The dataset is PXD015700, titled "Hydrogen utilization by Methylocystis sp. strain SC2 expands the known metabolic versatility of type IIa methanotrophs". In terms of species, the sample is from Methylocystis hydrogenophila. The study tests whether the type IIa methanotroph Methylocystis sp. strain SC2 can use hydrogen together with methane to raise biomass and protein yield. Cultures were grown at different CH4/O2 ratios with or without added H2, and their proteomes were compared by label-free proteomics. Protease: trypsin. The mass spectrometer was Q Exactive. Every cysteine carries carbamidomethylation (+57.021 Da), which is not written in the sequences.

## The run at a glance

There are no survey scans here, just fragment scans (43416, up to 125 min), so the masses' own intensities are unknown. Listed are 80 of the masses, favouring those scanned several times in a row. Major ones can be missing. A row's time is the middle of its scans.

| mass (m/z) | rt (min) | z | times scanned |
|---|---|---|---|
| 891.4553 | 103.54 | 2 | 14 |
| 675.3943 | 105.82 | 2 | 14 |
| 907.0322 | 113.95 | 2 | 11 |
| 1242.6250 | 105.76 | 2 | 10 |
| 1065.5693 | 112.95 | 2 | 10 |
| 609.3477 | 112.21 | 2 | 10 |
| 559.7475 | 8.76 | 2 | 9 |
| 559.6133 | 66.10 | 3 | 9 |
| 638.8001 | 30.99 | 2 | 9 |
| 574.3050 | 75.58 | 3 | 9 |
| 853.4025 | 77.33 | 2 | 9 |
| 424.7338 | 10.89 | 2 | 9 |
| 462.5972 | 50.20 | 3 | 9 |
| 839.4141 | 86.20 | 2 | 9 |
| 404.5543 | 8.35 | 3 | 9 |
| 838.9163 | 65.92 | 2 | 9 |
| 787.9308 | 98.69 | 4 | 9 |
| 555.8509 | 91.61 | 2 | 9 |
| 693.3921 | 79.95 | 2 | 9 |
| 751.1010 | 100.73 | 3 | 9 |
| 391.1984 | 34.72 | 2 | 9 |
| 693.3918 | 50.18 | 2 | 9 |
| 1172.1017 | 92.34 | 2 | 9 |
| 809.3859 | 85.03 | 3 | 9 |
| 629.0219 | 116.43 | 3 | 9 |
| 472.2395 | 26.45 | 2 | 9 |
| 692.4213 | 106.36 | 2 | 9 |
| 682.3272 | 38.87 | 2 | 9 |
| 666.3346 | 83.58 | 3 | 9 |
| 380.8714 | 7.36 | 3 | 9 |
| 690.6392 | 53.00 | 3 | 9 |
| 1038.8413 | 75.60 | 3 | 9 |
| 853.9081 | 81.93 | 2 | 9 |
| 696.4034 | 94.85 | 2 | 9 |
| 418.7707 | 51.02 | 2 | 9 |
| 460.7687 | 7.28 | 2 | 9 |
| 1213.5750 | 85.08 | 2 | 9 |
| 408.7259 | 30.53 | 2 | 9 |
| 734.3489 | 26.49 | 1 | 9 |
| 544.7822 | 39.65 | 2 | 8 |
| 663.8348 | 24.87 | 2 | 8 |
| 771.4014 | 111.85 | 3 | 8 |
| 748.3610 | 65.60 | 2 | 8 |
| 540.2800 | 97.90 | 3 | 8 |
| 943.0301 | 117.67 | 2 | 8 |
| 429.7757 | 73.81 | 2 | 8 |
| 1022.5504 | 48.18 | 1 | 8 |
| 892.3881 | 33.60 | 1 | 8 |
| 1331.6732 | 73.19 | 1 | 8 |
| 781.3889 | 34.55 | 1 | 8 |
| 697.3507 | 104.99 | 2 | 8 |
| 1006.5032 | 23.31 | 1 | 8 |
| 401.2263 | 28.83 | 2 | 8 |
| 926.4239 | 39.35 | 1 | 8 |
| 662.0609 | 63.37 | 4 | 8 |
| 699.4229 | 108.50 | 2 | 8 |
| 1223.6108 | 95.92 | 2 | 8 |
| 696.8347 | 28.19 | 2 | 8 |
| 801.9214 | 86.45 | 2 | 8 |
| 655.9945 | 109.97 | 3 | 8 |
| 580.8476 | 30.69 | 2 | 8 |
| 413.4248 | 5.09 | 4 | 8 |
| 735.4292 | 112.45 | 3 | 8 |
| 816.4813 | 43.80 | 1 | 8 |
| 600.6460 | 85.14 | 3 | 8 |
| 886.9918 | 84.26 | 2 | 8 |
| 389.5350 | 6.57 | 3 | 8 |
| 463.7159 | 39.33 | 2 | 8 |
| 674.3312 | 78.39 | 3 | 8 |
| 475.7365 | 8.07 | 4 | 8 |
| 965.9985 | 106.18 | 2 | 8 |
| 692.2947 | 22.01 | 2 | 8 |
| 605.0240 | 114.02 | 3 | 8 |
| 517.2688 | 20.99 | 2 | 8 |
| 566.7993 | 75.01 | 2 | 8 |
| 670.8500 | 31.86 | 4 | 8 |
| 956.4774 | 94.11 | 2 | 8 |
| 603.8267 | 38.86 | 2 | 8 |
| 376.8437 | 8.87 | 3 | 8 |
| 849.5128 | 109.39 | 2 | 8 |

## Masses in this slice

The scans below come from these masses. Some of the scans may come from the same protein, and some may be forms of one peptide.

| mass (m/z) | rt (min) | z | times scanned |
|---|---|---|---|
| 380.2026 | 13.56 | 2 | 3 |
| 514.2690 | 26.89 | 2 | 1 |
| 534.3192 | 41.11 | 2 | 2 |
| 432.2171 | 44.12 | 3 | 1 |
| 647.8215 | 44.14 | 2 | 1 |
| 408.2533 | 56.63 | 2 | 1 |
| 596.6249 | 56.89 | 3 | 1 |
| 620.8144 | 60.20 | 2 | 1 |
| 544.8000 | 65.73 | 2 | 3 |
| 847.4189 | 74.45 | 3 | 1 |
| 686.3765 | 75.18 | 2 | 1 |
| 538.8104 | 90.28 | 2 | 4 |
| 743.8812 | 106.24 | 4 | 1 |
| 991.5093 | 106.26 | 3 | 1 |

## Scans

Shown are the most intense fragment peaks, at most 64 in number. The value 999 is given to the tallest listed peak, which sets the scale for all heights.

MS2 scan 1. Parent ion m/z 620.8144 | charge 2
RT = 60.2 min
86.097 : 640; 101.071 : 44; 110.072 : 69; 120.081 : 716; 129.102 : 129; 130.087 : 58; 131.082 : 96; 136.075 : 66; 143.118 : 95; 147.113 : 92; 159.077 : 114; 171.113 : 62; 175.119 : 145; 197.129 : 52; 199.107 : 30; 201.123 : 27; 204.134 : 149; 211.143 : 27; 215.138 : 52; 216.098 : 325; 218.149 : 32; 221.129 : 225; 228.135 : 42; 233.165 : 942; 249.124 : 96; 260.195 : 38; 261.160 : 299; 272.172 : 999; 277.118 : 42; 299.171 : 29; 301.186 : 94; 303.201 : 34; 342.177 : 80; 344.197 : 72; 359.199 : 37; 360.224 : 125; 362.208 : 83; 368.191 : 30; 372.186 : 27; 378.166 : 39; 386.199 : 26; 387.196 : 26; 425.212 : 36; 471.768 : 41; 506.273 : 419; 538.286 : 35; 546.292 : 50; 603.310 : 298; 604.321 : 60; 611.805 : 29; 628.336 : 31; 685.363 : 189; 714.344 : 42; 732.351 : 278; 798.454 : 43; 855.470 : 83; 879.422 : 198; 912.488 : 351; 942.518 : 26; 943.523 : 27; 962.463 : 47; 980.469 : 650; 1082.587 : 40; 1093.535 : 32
Ranking:
#1 FITFEGGEGVGK	0.99
Protein: Thymidylate kinase (tmk, A0ABX6EGQ2, Methylocystis rosea)
What each peak is: 147.113 [y1], 204.134 [y2], 303.201 [y3], 360.224 [y4], 546.292 [y6], 603.310 [y7], 732.351 [y8], 879.422 [y9], 980.469 [y10], 261.160 [b2], 362.208 [b3], 129.102 [y1-H2O], 130.087 [y1-NH3], 714.344 [y8-H2O], 962.463 [y10-H2O], 344.197 [b3-H2O], 233.165 [a2], 611.805 [prec-H2O^2], 197.129 [int IT-H2O], 215.138 [int IT], 221.129 [int TF-CO], 249.124 [int TF], 277.118 [int FE], 378.166 [int TFE], 86.097 [Imm-L/I], 120.081 [Imm-F]

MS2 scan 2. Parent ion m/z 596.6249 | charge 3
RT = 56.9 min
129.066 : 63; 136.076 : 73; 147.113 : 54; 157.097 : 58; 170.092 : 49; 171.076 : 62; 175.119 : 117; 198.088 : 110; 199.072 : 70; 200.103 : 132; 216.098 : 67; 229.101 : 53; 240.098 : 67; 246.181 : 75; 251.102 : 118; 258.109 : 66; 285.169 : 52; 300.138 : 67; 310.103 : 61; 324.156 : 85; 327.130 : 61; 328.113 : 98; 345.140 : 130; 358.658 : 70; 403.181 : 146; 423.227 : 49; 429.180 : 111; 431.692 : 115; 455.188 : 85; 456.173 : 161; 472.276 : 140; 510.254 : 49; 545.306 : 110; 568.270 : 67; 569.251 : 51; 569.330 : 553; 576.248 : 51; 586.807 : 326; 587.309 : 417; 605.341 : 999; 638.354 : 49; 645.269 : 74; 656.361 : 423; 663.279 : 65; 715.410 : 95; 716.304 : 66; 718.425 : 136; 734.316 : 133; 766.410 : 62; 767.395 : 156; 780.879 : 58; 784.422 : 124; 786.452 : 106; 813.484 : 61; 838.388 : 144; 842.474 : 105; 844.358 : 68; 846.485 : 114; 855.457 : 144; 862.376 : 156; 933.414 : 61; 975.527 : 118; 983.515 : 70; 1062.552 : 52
Ranking:
#1 PMAEFSAAGAAQSPPEVK	0.99
Protein: LemA family protein (F7D13_03865, A0ABX6EEJ4, Methylocystis rosea)
What each peak is: 147.113 [y1], 246.181 [y2], 472.276 [y4], 569.330 [y5], 285.169 [y5^2], 656.361 [y6], 784.422 [y7], 855.457 [y8], 983.515 [y10], 229.101 [b2], 300.138 [b3], 429.180 [b4], 576.248 [b5], 663.279 [b6], 734.316 [b7], 862.376 [b9], 933.414 [b10], 638.354 [y6-H2O], 766.410 [y7-H2O], 767.395 [y7-NH3], 645.269 [b6-H2O], 716.304 [b7-H2O], 844.358 [b9-H2O], 200.103 [int AAG], 324.156 [int PPE], 423.227 [int PPEV]

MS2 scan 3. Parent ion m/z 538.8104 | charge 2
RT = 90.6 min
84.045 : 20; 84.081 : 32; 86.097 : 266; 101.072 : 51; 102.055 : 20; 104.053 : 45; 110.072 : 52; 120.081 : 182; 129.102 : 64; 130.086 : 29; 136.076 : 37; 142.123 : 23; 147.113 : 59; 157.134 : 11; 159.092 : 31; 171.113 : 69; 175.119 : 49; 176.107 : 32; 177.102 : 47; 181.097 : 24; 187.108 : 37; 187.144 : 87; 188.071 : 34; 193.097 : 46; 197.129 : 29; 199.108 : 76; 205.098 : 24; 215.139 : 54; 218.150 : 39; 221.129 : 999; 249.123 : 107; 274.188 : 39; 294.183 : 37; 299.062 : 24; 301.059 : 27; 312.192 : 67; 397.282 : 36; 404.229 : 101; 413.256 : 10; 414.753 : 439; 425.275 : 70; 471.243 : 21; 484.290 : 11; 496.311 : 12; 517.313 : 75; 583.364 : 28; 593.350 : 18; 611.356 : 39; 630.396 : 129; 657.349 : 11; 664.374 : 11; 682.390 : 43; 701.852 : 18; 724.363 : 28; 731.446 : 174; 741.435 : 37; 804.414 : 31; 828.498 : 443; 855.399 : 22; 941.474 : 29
Ranking:
#1 TFPTLLWAK	0.99
Protein: LemA family protein (F7D13_03865, A0ABX6EEJ4, Methylocystis rosea)
What each peak is: 147.113 [y1], 218.150 [y2], 404.229 [y3], 517.313 [y4], 630.396 [y5], 731.446 [y6], 828.498 [y7], 414.753 [y7^2], 249.123 [b2], 129.102 [y1-H2O], 130.086 [y1-NH3], 221.129 [a2], 171.113 [int PT-CO], 181.097 [int PT-H2O], 187.144 [int TL-CO], 197.129 [int TL-H2O], 199.108 [int PT], 215.139 [int TL], 294.183 [int PTL-H2O], 312.192 [int PTL], 413.256 [int LLW], 425.275 [int PTLL], 484.290 [int LLWA], 611.356 [int PTLLW], 682.390 [int PTLLWA], 84.081 [Imm-K-NH3], 86.097 [Imm-L/I], 120.081 [Imm-F], 159.092 [Imm-W]

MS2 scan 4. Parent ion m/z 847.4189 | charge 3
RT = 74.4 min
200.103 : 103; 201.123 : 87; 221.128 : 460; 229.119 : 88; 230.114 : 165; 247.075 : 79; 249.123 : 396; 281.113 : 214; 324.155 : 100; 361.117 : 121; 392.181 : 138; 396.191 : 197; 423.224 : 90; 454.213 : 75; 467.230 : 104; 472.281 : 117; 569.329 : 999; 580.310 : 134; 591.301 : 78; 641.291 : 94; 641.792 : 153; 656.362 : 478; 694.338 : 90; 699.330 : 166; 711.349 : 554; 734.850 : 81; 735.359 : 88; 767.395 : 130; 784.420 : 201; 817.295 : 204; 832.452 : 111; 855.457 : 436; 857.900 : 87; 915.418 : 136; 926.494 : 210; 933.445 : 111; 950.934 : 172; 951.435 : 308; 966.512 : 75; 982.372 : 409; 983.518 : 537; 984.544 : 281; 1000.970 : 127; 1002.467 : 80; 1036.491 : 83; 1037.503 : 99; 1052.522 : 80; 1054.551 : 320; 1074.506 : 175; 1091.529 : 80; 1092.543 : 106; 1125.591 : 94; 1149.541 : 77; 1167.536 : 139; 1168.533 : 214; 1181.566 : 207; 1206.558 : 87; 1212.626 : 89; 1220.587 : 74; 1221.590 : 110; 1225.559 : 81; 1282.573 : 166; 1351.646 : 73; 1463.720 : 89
Compared with scan 2, the neutral mass is about 752.38 Da heavier. Recurring here: scan 2's y4, y5, y6, y7, y8 and y10. Moved by the same mass: scan 2's b3 to 1052.522 (b10 here), b4 to 1181.566 (b11 here).
Ranking:
#1 TFFAGTKPMAEFSAAGAAQSPPEVK	0.99
Protein: LemA family protein (F7D13_03865, A0ABX6EEJ4, Methylocystis rosea)
What each peak is: 472.281 [y4], 569.329 [y5], 656.362 [y6], 784.420 [y7], 855.457 [y8], 926.494 [y9], 983.518 [y10], 1054.551 [y11], 1125.591 [y12], 1212.626 [y13], 249.123 [b2], 396.191 [b3], 467.230 [b4], 1052.522 [b10], 1181.566 [b11], 767.395 [y7-NH3], 699.330 [b13-H2O^2], 734.850 [b14-H2O^2], 1074.506 [b22-H2O^2], 221.128 [a2], 200.103 [int AQ], 201.123 [int EV-CO], 229.119 [int EV], 230.114 [int AGT], 324.155 [int PPE], 423.224 [int PPEV]

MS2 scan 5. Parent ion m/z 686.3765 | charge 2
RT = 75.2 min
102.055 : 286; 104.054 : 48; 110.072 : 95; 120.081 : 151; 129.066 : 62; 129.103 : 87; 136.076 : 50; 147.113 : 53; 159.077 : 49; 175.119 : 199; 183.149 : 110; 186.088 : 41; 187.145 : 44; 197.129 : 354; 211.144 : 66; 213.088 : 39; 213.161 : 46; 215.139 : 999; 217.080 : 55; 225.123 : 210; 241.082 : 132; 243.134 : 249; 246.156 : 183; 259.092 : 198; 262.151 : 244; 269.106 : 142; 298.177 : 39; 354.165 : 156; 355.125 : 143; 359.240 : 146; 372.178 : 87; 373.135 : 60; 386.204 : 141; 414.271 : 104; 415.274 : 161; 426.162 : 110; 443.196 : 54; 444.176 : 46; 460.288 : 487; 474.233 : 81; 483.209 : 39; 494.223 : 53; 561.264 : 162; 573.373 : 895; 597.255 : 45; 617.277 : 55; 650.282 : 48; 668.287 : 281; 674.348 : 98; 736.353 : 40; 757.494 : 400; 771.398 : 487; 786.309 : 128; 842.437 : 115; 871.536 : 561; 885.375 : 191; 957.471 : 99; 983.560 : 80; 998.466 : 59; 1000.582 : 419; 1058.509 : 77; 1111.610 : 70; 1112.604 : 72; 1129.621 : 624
Ranking:
#1 EIEENAILTIAR	0.99
Protein: Phosphate-specific transport system accessory protein PhoU (phoU, A0ABX6EI56, Methylocystis rosea)
What each peak is: 175.119 [y1], 246.156 [y2], 359.240 [y3], 460.288 [y4], 573.373 [y5], 757.494 [y7], 871.536 [y8], 1000.582 [y9], 1129.621 [y10], 243.134 [b2], 372.178 [b3], 983.560 [y9-NH3], 1111.610 [y10-H2O], 1112.604 [y10-NH3], 225.123 [b2-H2O], 354.165 [b3-H2O], 483.209 [b4-H2O], 597.255 [b5-H2O], 668.287 [b6-H2O], 102.055 [a1], 215.139 [a2], 186.088 [int NA], 241.082 [int EE-H2O], 259.092 [int EE], 355.125 [int EEN-H2O], 373.135 [int EEN], 444.176 [int EENA]
Probable second peptide in the scan: MHPGMTMVLTDAPLSPDSR/3 at m/z 685.99, with 262.151 [y2], 269.106 [b2], 474.233 [y4], 561.264 [y5], 674.348 [y6], 771.398 [y7], 786.309 [b7], 842.437 [y8], 885.375 [b8], 998.466 [b9], 1058.509 [y10]

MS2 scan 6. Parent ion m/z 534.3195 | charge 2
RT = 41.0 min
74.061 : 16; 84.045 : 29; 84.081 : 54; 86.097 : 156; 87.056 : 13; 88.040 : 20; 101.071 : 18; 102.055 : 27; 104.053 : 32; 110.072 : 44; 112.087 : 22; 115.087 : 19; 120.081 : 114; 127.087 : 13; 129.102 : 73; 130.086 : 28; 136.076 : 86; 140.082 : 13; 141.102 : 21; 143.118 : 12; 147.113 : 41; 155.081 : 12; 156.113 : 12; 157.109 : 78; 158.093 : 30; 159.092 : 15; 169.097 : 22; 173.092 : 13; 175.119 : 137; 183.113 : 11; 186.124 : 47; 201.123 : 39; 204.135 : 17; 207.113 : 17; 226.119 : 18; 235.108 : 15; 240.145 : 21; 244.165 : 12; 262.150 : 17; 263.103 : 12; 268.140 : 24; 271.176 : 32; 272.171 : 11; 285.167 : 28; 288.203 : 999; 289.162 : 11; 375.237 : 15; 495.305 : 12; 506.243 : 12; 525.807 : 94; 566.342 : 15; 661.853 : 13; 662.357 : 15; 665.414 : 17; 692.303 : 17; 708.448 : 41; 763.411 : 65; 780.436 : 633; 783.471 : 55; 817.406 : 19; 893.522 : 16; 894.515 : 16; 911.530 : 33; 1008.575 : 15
Ranking:
#1 RQPLAVDLR	0.99
Protein: Phosphate-specific transport system accessory protein PhoU (phoU, A0ABX6EI56, Methylocystis rosea)
What each peak is: 175.119 [y1], 288.203 [y2], 783.471 [y7], 911.530 [y8], 285.167 [b2], 495.305 [b4], 566.342 [b5], 665.414 [b6], 780.436 [b7], 893.522 [b8], 157.109 [y1-H2O], 158.093 [y1-NH3], 271.176 [y2-NH3], 268.140 [b2-NH3], 763.411 [b7-NH3], 525.807 [prec-NH3^2], 226.119 [int QP], 84.045 [Imm-Q-NH3], 86.097 [Imm-L/I], 88.040 [Imm-D], 101.071 [Imm-Q], 112.087 [Imm-R-NH3]

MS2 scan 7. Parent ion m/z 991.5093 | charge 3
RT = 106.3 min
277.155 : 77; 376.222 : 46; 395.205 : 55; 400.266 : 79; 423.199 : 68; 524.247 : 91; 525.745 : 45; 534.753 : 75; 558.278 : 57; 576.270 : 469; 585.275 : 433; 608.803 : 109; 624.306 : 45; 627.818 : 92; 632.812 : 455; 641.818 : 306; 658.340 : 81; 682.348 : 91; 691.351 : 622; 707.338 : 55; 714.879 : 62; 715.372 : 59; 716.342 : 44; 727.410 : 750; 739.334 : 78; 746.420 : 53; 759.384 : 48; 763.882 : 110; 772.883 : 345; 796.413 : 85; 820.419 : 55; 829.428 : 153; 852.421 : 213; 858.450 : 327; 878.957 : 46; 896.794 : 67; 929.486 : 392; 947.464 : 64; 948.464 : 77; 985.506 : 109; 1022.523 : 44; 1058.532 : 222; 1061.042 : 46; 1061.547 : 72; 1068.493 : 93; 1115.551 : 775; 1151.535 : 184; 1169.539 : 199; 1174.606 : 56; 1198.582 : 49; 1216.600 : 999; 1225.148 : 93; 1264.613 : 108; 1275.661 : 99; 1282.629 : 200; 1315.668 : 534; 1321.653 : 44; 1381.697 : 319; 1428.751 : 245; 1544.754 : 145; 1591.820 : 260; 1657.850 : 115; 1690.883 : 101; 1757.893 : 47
Ranking: no peptide assigned

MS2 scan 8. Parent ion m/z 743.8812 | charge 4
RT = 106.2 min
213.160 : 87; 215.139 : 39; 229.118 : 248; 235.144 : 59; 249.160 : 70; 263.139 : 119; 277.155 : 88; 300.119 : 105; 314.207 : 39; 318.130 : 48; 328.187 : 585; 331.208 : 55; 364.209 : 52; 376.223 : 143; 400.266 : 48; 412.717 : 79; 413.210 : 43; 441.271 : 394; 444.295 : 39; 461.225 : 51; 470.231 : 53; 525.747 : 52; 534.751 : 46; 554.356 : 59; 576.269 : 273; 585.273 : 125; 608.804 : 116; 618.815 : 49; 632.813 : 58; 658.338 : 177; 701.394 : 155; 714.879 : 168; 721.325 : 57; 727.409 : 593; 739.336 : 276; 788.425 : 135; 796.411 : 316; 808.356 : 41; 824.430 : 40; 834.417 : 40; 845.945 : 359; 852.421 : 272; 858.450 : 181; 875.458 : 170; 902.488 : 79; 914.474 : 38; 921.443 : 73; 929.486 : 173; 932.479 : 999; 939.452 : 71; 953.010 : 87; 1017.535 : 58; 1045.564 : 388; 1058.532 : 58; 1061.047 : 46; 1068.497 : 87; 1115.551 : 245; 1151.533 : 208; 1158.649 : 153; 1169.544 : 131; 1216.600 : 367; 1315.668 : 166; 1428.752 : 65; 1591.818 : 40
Ranking: unidentified

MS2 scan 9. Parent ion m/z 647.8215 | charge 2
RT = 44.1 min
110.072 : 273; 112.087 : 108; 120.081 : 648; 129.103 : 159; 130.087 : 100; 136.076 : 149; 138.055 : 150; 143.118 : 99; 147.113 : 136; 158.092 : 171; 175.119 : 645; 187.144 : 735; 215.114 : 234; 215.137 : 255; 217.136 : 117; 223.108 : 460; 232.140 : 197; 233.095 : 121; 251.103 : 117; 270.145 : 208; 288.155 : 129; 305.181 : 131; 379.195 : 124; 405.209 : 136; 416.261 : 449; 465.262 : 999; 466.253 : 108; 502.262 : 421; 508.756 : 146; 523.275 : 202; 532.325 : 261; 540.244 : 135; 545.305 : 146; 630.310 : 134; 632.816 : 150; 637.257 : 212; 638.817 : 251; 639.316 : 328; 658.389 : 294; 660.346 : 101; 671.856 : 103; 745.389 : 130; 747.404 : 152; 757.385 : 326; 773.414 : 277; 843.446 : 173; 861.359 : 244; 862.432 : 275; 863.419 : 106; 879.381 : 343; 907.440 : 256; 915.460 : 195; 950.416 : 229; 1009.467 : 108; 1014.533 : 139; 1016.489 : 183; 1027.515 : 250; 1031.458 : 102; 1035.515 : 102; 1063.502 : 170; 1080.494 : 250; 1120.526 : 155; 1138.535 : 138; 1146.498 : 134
Ranking:
#1 SYDRDLEALGR	0.99
Protein: Phosphate-specific transport system accessory protein PhoU (phoU, A0ABX6EI56, Methylocystis rosea)
What each peak is: 175.119 [y1], 232.140 [y2], 416.261 [y4], 545.305 [y5], 658.389 [y6], 773.414 [y7], 465.262 [y8^2], 251.103 [b2], 637.257 [b5], 879.381 [b7], 950.416 [b8], 1063.502 [b9], 1120.526 [b10], 158.092 [y1-NH3], 215.114 [y2-NH3], 1027.515 [y9-NH3], 233.095 [b2-H2O], 223.108 [a2], 1035.515 [a9], 638.817 [prec-H2O^2], 639.316 [prec-NH3^2], 112.087 [Imm-R-NH3], 136.076 [Imm-Y]

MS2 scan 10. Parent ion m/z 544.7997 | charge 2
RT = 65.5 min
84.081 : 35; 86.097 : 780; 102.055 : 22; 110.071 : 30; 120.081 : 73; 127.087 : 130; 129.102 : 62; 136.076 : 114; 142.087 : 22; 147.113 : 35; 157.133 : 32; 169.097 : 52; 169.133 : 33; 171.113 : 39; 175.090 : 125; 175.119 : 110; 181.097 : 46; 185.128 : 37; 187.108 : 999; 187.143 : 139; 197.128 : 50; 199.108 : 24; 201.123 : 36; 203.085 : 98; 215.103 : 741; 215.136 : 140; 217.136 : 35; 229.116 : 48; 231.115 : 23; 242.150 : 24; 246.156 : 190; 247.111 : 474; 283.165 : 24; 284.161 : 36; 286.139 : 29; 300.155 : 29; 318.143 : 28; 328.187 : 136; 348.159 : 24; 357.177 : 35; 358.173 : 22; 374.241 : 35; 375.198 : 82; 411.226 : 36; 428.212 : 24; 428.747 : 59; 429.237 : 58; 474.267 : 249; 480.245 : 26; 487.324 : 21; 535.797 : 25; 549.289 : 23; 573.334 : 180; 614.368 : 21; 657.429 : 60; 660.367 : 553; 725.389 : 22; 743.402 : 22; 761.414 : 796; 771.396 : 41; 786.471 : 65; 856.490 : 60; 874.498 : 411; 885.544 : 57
Ranking:
#1 DVLTSVVEAR	0.99
Protein: LemA family protein (F7D13_03865, A0ABX6EEJ4, Methylocystis rosea)
What each peak is: 175.119 [y1], 246.156 [y2], 375.198 [y3], 474.267 [y4], 573.334 [y5], 660.367 [y6], 761.414 [y7], 874.498 [y8], 215.103 [b2], 328.187 [b3], 429.237 [b4], 358.173 [y3-NH3], 743.402 [y7-H2O], 856.490 [y8-H2O], 428.747 [y8-H2O^2], 411.226 [b4-H2O], 187.108 [a2], 535.797 [prec-H2O^2], 201.123 [int VE-CO], 229.116 [int VE], 300.155 [int VEA], 86.097 [Imm-L/I], 102.055 [Imm-E]

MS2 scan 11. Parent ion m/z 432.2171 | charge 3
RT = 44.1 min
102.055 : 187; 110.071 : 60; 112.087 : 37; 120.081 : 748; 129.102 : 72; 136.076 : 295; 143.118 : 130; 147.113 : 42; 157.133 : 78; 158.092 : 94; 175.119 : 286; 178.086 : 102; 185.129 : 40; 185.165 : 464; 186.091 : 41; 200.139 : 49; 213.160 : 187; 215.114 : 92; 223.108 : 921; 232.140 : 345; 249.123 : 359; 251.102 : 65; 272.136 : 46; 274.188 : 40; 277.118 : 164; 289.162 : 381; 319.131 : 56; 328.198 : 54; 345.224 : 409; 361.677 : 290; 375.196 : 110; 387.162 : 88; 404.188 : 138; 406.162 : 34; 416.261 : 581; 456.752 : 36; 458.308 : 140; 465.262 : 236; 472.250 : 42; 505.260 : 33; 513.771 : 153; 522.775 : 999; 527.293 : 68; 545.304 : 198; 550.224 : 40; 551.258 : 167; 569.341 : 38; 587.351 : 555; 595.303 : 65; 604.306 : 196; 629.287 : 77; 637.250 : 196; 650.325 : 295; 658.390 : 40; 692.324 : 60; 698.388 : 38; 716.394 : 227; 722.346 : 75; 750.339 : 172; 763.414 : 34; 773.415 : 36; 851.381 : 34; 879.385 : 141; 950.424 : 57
Same neutral mass as scan 9, in a different charge state and at about the same time. The peaks in common include that scan's b8, y1, y2, y4, y5, y6, y7 and y8^2.
Ranking:
#1 SYDRDLEALGR	0.99
Protein: Phosphate-specific transport system accessory protein PhoU (phoU, A0ABX6EI56, Methylocystis rosea)
What each peak is: 175.119 [y1], 232.140 [y2], 345.224 [y3], 416.261 [y4], 545.304 [y5], 658.390 [y6], 773.415 [y7], 465.262 [y8^2], 522.775 [y9^2], 604.306 [y10^2], 251.102 [b2], 319.131 [b5^2], 750.339 [b6], 879.385 [b7], 950.424 [b8], 158.092 [y1-NH3], 215.114 [y2-NH3], 328.198 [y3-NH3], 527.293 [y5-H2O], 456.752 [y8-NH3^2], 513.771 [y9-H2O^2], 595.303 [y10-H2O^2], 223.108 [a2], 722.346 [a6], 157.133 [int AL-CO], 185.129 [int AL], 272.136 [int DR], 387.162 [int DRD], 550.224 [int YDRD], 102.055 [Imm-E], 112.087 [Imm-R-NH3], 136.076 [Imm-Y]

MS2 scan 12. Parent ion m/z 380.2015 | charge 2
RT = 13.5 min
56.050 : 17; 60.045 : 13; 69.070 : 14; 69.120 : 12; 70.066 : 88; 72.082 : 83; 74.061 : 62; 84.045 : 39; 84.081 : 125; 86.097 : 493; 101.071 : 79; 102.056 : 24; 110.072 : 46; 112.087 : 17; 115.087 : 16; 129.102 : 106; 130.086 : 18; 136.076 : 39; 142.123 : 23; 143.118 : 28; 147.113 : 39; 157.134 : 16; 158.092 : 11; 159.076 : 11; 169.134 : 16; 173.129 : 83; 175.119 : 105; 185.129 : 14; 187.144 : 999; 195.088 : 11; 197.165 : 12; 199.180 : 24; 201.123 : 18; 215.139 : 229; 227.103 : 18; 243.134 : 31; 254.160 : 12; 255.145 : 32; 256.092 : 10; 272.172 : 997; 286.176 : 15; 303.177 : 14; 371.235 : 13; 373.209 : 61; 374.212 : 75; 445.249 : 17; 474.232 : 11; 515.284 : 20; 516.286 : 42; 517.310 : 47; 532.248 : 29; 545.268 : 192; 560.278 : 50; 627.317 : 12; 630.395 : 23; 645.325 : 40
Ranking:
#1 VVSSDPR	0.90
Protein: Phosphate-specific transport system accessory protein PhoU (phoU, A0ABX6EI56, Methylocystis rosea)
What each peak is: 175.119 [y1], 272.172 [y2], 474.232 [y4], 286.176 [b3], 373.209 [b4], 158.092 [y1-NH3], 254.160 [y2-H2O], 255.145 [y2-NH3], 60.045 [Imm-S], 70.066 [Imm-P], 72.082 [Imm-V], 112.087 [Imm-R-NH3]

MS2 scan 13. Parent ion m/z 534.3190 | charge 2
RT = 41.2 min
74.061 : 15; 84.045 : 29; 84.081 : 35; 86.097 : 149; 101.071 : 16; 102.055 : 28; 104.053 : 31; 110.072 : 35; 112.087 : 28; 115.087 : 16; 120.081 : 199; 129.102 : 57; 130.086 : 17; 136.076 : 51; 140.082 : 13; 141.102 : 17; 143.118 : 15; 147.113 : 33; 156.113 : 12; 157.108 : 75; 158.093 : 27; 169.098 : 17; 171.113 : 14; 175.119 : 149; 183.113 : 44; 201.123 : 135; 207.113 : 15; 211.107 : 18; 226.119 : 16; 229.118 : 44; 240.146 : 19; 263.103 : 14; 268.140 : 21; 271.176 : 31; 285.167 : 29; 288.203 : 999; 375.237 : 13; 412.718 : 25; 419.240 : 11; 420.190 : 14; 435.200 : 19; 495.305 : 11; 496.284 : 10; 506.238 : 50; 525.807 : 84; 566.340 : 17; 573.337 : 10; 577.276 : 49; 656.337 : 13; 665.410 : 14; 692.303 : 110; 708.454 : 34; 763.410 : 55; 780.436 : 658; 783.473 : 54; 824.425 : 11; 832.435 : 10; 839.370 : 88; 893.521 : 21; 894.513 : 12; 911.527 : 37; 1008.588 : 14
Same precursor as scan 6 and at about the same time. Shared peaks include that scan's b5, b6, b7, b8, y1, y2, y7 and y8.
Ranking:
#1 RQPLAVDLR	0.99
Protein: Phosphate-specific transport system accessory protein PhoU (phoU, A0ABX6EI56, Methylocystis rosea)
What each peak is: 175.119 [y1], 288.203 [y2], 573.337 [y5], 783.473 [y7], 911.527 [y8], 285.167 [b2], 495.305 [b4], 566.340 [b5], 665.410 [b6], 780.436 [b7], 893.521 [b8], 157.108 [y1-H2O], 158.093 [y1-NH3], 271.176 [y2-NH3], 268.140 [b2-NH3], 763.410 [b7-NH3], 525.807 [prec-NH3^2], 143.118 [int AV-CO], 171.113 [int AV], 201.123 [int DL-CO], 226.119 [int QP], 229.118 [int DL], 84.045 [Imm-Q-NH3], 86.097 [Imm-L/I], 101.071 [Imm-Q], 112.087 [Imm-R-NH3]

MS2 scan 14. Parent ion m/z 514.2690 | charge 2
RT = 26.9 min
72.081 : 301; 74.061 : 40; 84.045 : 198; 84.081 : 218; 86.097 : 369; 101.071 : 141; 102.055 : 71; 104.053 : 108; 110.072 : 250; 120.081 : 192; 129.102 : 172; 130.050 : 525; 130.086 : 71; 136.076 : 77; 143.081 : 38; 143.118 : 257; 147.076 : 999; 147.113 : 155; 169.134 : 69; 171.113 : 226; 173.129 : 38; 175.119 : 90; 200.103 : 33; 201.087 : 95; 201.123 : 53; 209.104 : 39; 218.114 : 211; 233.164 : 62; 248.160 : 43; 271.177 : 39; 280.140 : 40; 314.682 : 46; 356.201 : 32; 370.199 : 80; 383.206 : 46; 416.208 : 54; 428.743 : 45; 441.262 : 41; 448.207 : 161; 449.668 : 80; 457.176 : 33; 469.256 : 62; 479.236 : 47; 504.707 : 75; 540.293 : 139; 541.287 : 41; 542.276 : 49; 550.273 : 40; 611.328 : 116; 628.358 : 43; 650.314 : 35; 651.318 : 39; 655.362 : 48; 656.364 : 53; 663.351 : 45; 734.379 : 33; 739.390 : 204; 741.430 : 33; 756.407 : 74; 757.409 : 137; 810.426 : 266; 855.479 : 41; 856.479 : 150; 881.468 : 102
Ranking:
#1 FLAHAAQAAQ	0.99
Protein: Thymidylate kinase (tmk, A0ABX6EGQ2, Methylocystis rosea)
What each peak is: 147.076 [y1], 218.114 [y2], 469.256 [b4], 540.293 [b5], 611.328 [b6], 739.390 [b7], 370.199 [b7^2], 810.426 [b8], 881.468 [b9], 130.050 [y1-NH3], 200.103 [y2-H2O], 201.087 [y2-NH3], 233.164 [a2], 441.262 [a4], 143.081 [int AA], 209.104 [int AH], 280.140 [int AHA], 84.045 [Imm-Q-NH3], 86.097 [Imm-L/I], 101.071 [Imm-Q], 110.072 [Imm-H], 120.081 [Imm-F]

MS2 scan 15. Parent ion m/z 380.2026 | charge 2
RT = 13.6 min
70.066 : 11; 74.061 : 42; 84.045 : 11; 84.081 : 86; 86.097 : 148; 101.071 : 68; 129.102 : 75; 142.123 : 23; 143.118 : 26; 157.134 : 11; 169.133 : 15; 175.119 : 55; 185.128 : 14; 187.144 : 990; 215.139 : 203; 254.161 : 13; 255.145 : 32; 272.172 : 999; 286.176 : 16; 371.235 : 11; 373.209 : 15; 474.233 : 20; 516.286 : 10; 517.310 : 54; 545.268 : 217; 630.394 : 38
The same precursor as scan 12 and at about the same time. Shared peaks include scan 12's b3, b4, y1, y2 and y4.
Ranking:
#1 VVSSDPR	0.95
Protein: Phosphate-specific transport system accessory protein PhoU (phoU, A0ABX6EI56, Methylocystis rosea)
What each peak is: 175.119 [y1], 272.172 [y2], 474.233 [y4], 286.176 [b3], 373.209 [b4], 254.161 [y2-H2O], 255.145 [y2-NH3], 70.066 [Imm-P]

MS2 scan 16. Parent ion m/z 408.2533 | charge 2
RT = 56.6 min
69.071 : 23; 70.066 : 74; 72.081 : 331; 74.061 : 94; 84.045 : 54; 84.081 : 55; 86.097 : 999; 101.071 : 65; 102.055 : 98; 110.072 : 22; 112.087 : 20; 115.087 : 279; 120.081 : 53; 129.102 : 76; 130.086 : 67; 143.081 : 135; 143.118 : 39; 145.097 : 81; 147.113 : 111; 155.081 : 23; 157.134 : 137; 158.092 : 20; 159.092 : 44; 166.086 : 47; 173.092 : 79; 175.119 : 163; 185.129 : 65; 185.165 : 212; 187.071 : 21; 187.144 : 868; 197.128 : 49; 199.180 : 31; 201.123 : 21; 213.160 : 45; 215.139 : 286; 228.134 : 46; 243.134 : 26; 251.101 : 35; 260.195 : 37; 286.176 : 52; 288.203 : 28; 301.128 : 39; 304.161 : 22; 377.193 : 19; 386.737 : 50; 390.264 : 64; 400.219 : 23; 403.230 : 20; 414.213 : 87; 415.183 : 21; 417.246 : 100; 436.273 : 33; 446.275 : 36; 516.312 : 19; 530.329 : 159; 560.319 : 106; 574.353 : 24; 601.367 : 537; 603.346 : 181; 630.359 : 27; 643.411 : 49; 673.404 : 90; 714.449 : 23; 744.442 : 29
Ranking:
#1 TLALLER	0.99
Protein: Thymidylate kinase (tmk, A0ABX6EGQ2, Methylocystis rosea)
What each peak is: 175.119 [y1], 304.161 [y2], 417.246 [y3], 530.329 [y4], 601.367 [y5], 714.449 [y6], 215.139 [b2], 286.176 [b3], 158.092 [y1-NH3], 400.219 [y3-NH3], 197.128 [b2-H2O], 74.061 [a1], 187.144 [a2], 157.134 [int LA-CO], 185.129 [int LA], 243.134 [int LE], 84.045 [Imm-E-H2O], 86.097 [Imm-L/I], 102.055 [Imm-E], 112.087 [Imm-R-NH3]
Probable second peptide in the scan: AAINWIK/2 at m/z 408.24, with 143.081 [b2], 147.113 [y1], 260.195 [y2], 446.275 [y3], 560.319 [y4], 673.404 [y5], 744.442 [y6]

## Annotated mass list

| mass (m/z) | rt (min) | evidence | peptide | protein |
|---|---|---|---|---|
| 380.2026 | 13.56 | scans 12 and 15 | VVSSDPR | phoU |
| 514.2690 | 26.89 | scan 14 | FLAHAAQAAQ | tmk |
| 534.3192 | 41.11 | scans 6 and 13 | RQPLAVDLR | phoU |
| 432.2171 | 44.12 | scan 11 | SYDRDLEALGR | phoU |
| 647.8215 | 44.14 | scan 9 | SYDRDLEALGR | phoU |
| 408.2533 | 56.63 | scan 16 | TLALLER | tmk |
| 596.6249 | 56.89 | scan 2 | PMAEFSAAGAAQSPPEVK | LemA family protein (A0ABX6EEJ4) |
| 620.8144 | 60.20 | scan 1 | FITFEGGEGVGK | tmk |
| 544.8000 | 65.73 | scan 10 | DVLTSVVEAR | LemA family protein (A0ABX6EEJ4) |
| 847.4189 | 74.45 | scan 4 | TFFAGTKPMAEFSAAGAAQSPPEVK | LemA family protein (A0ABX6EEJ4) |
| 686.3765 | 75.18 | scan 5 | EIEENAILTIAR | phoU |
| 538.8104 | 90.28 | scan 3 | TFPTLLWAK | LemA family protein (A0ABX6EEJ4) |
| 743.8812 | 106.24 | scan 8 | no label | - |
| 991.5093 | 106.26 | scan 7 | no label | - |

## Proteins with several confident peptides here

- Scans 1, 14 and 16: 3 peptides of Thymidylate kinase (tmk, A0ABX6EGQ2, Methylocystis rosea). These scans cover residues 12-23, 122-128 and 215-224 of its 224 residues.
- Scans 2, 3, 4 and 10: 4 peptides of LemA family protein (F7D13_03865, A0ABX6EEJ4, Methylocystis rosea). These scans cover residues 69-78 and 164-197 of its 198 residues.
- Scans 5, 6, 9, 11, 12, 13 and 15: 4 peptides of Phosphate-specific transport system accessory protein PhoU (phoU, A0ABX6EI56, Methylocystis rosea). These scans cover residues 8-18, 49-55 and 62-82 of its 238 residues.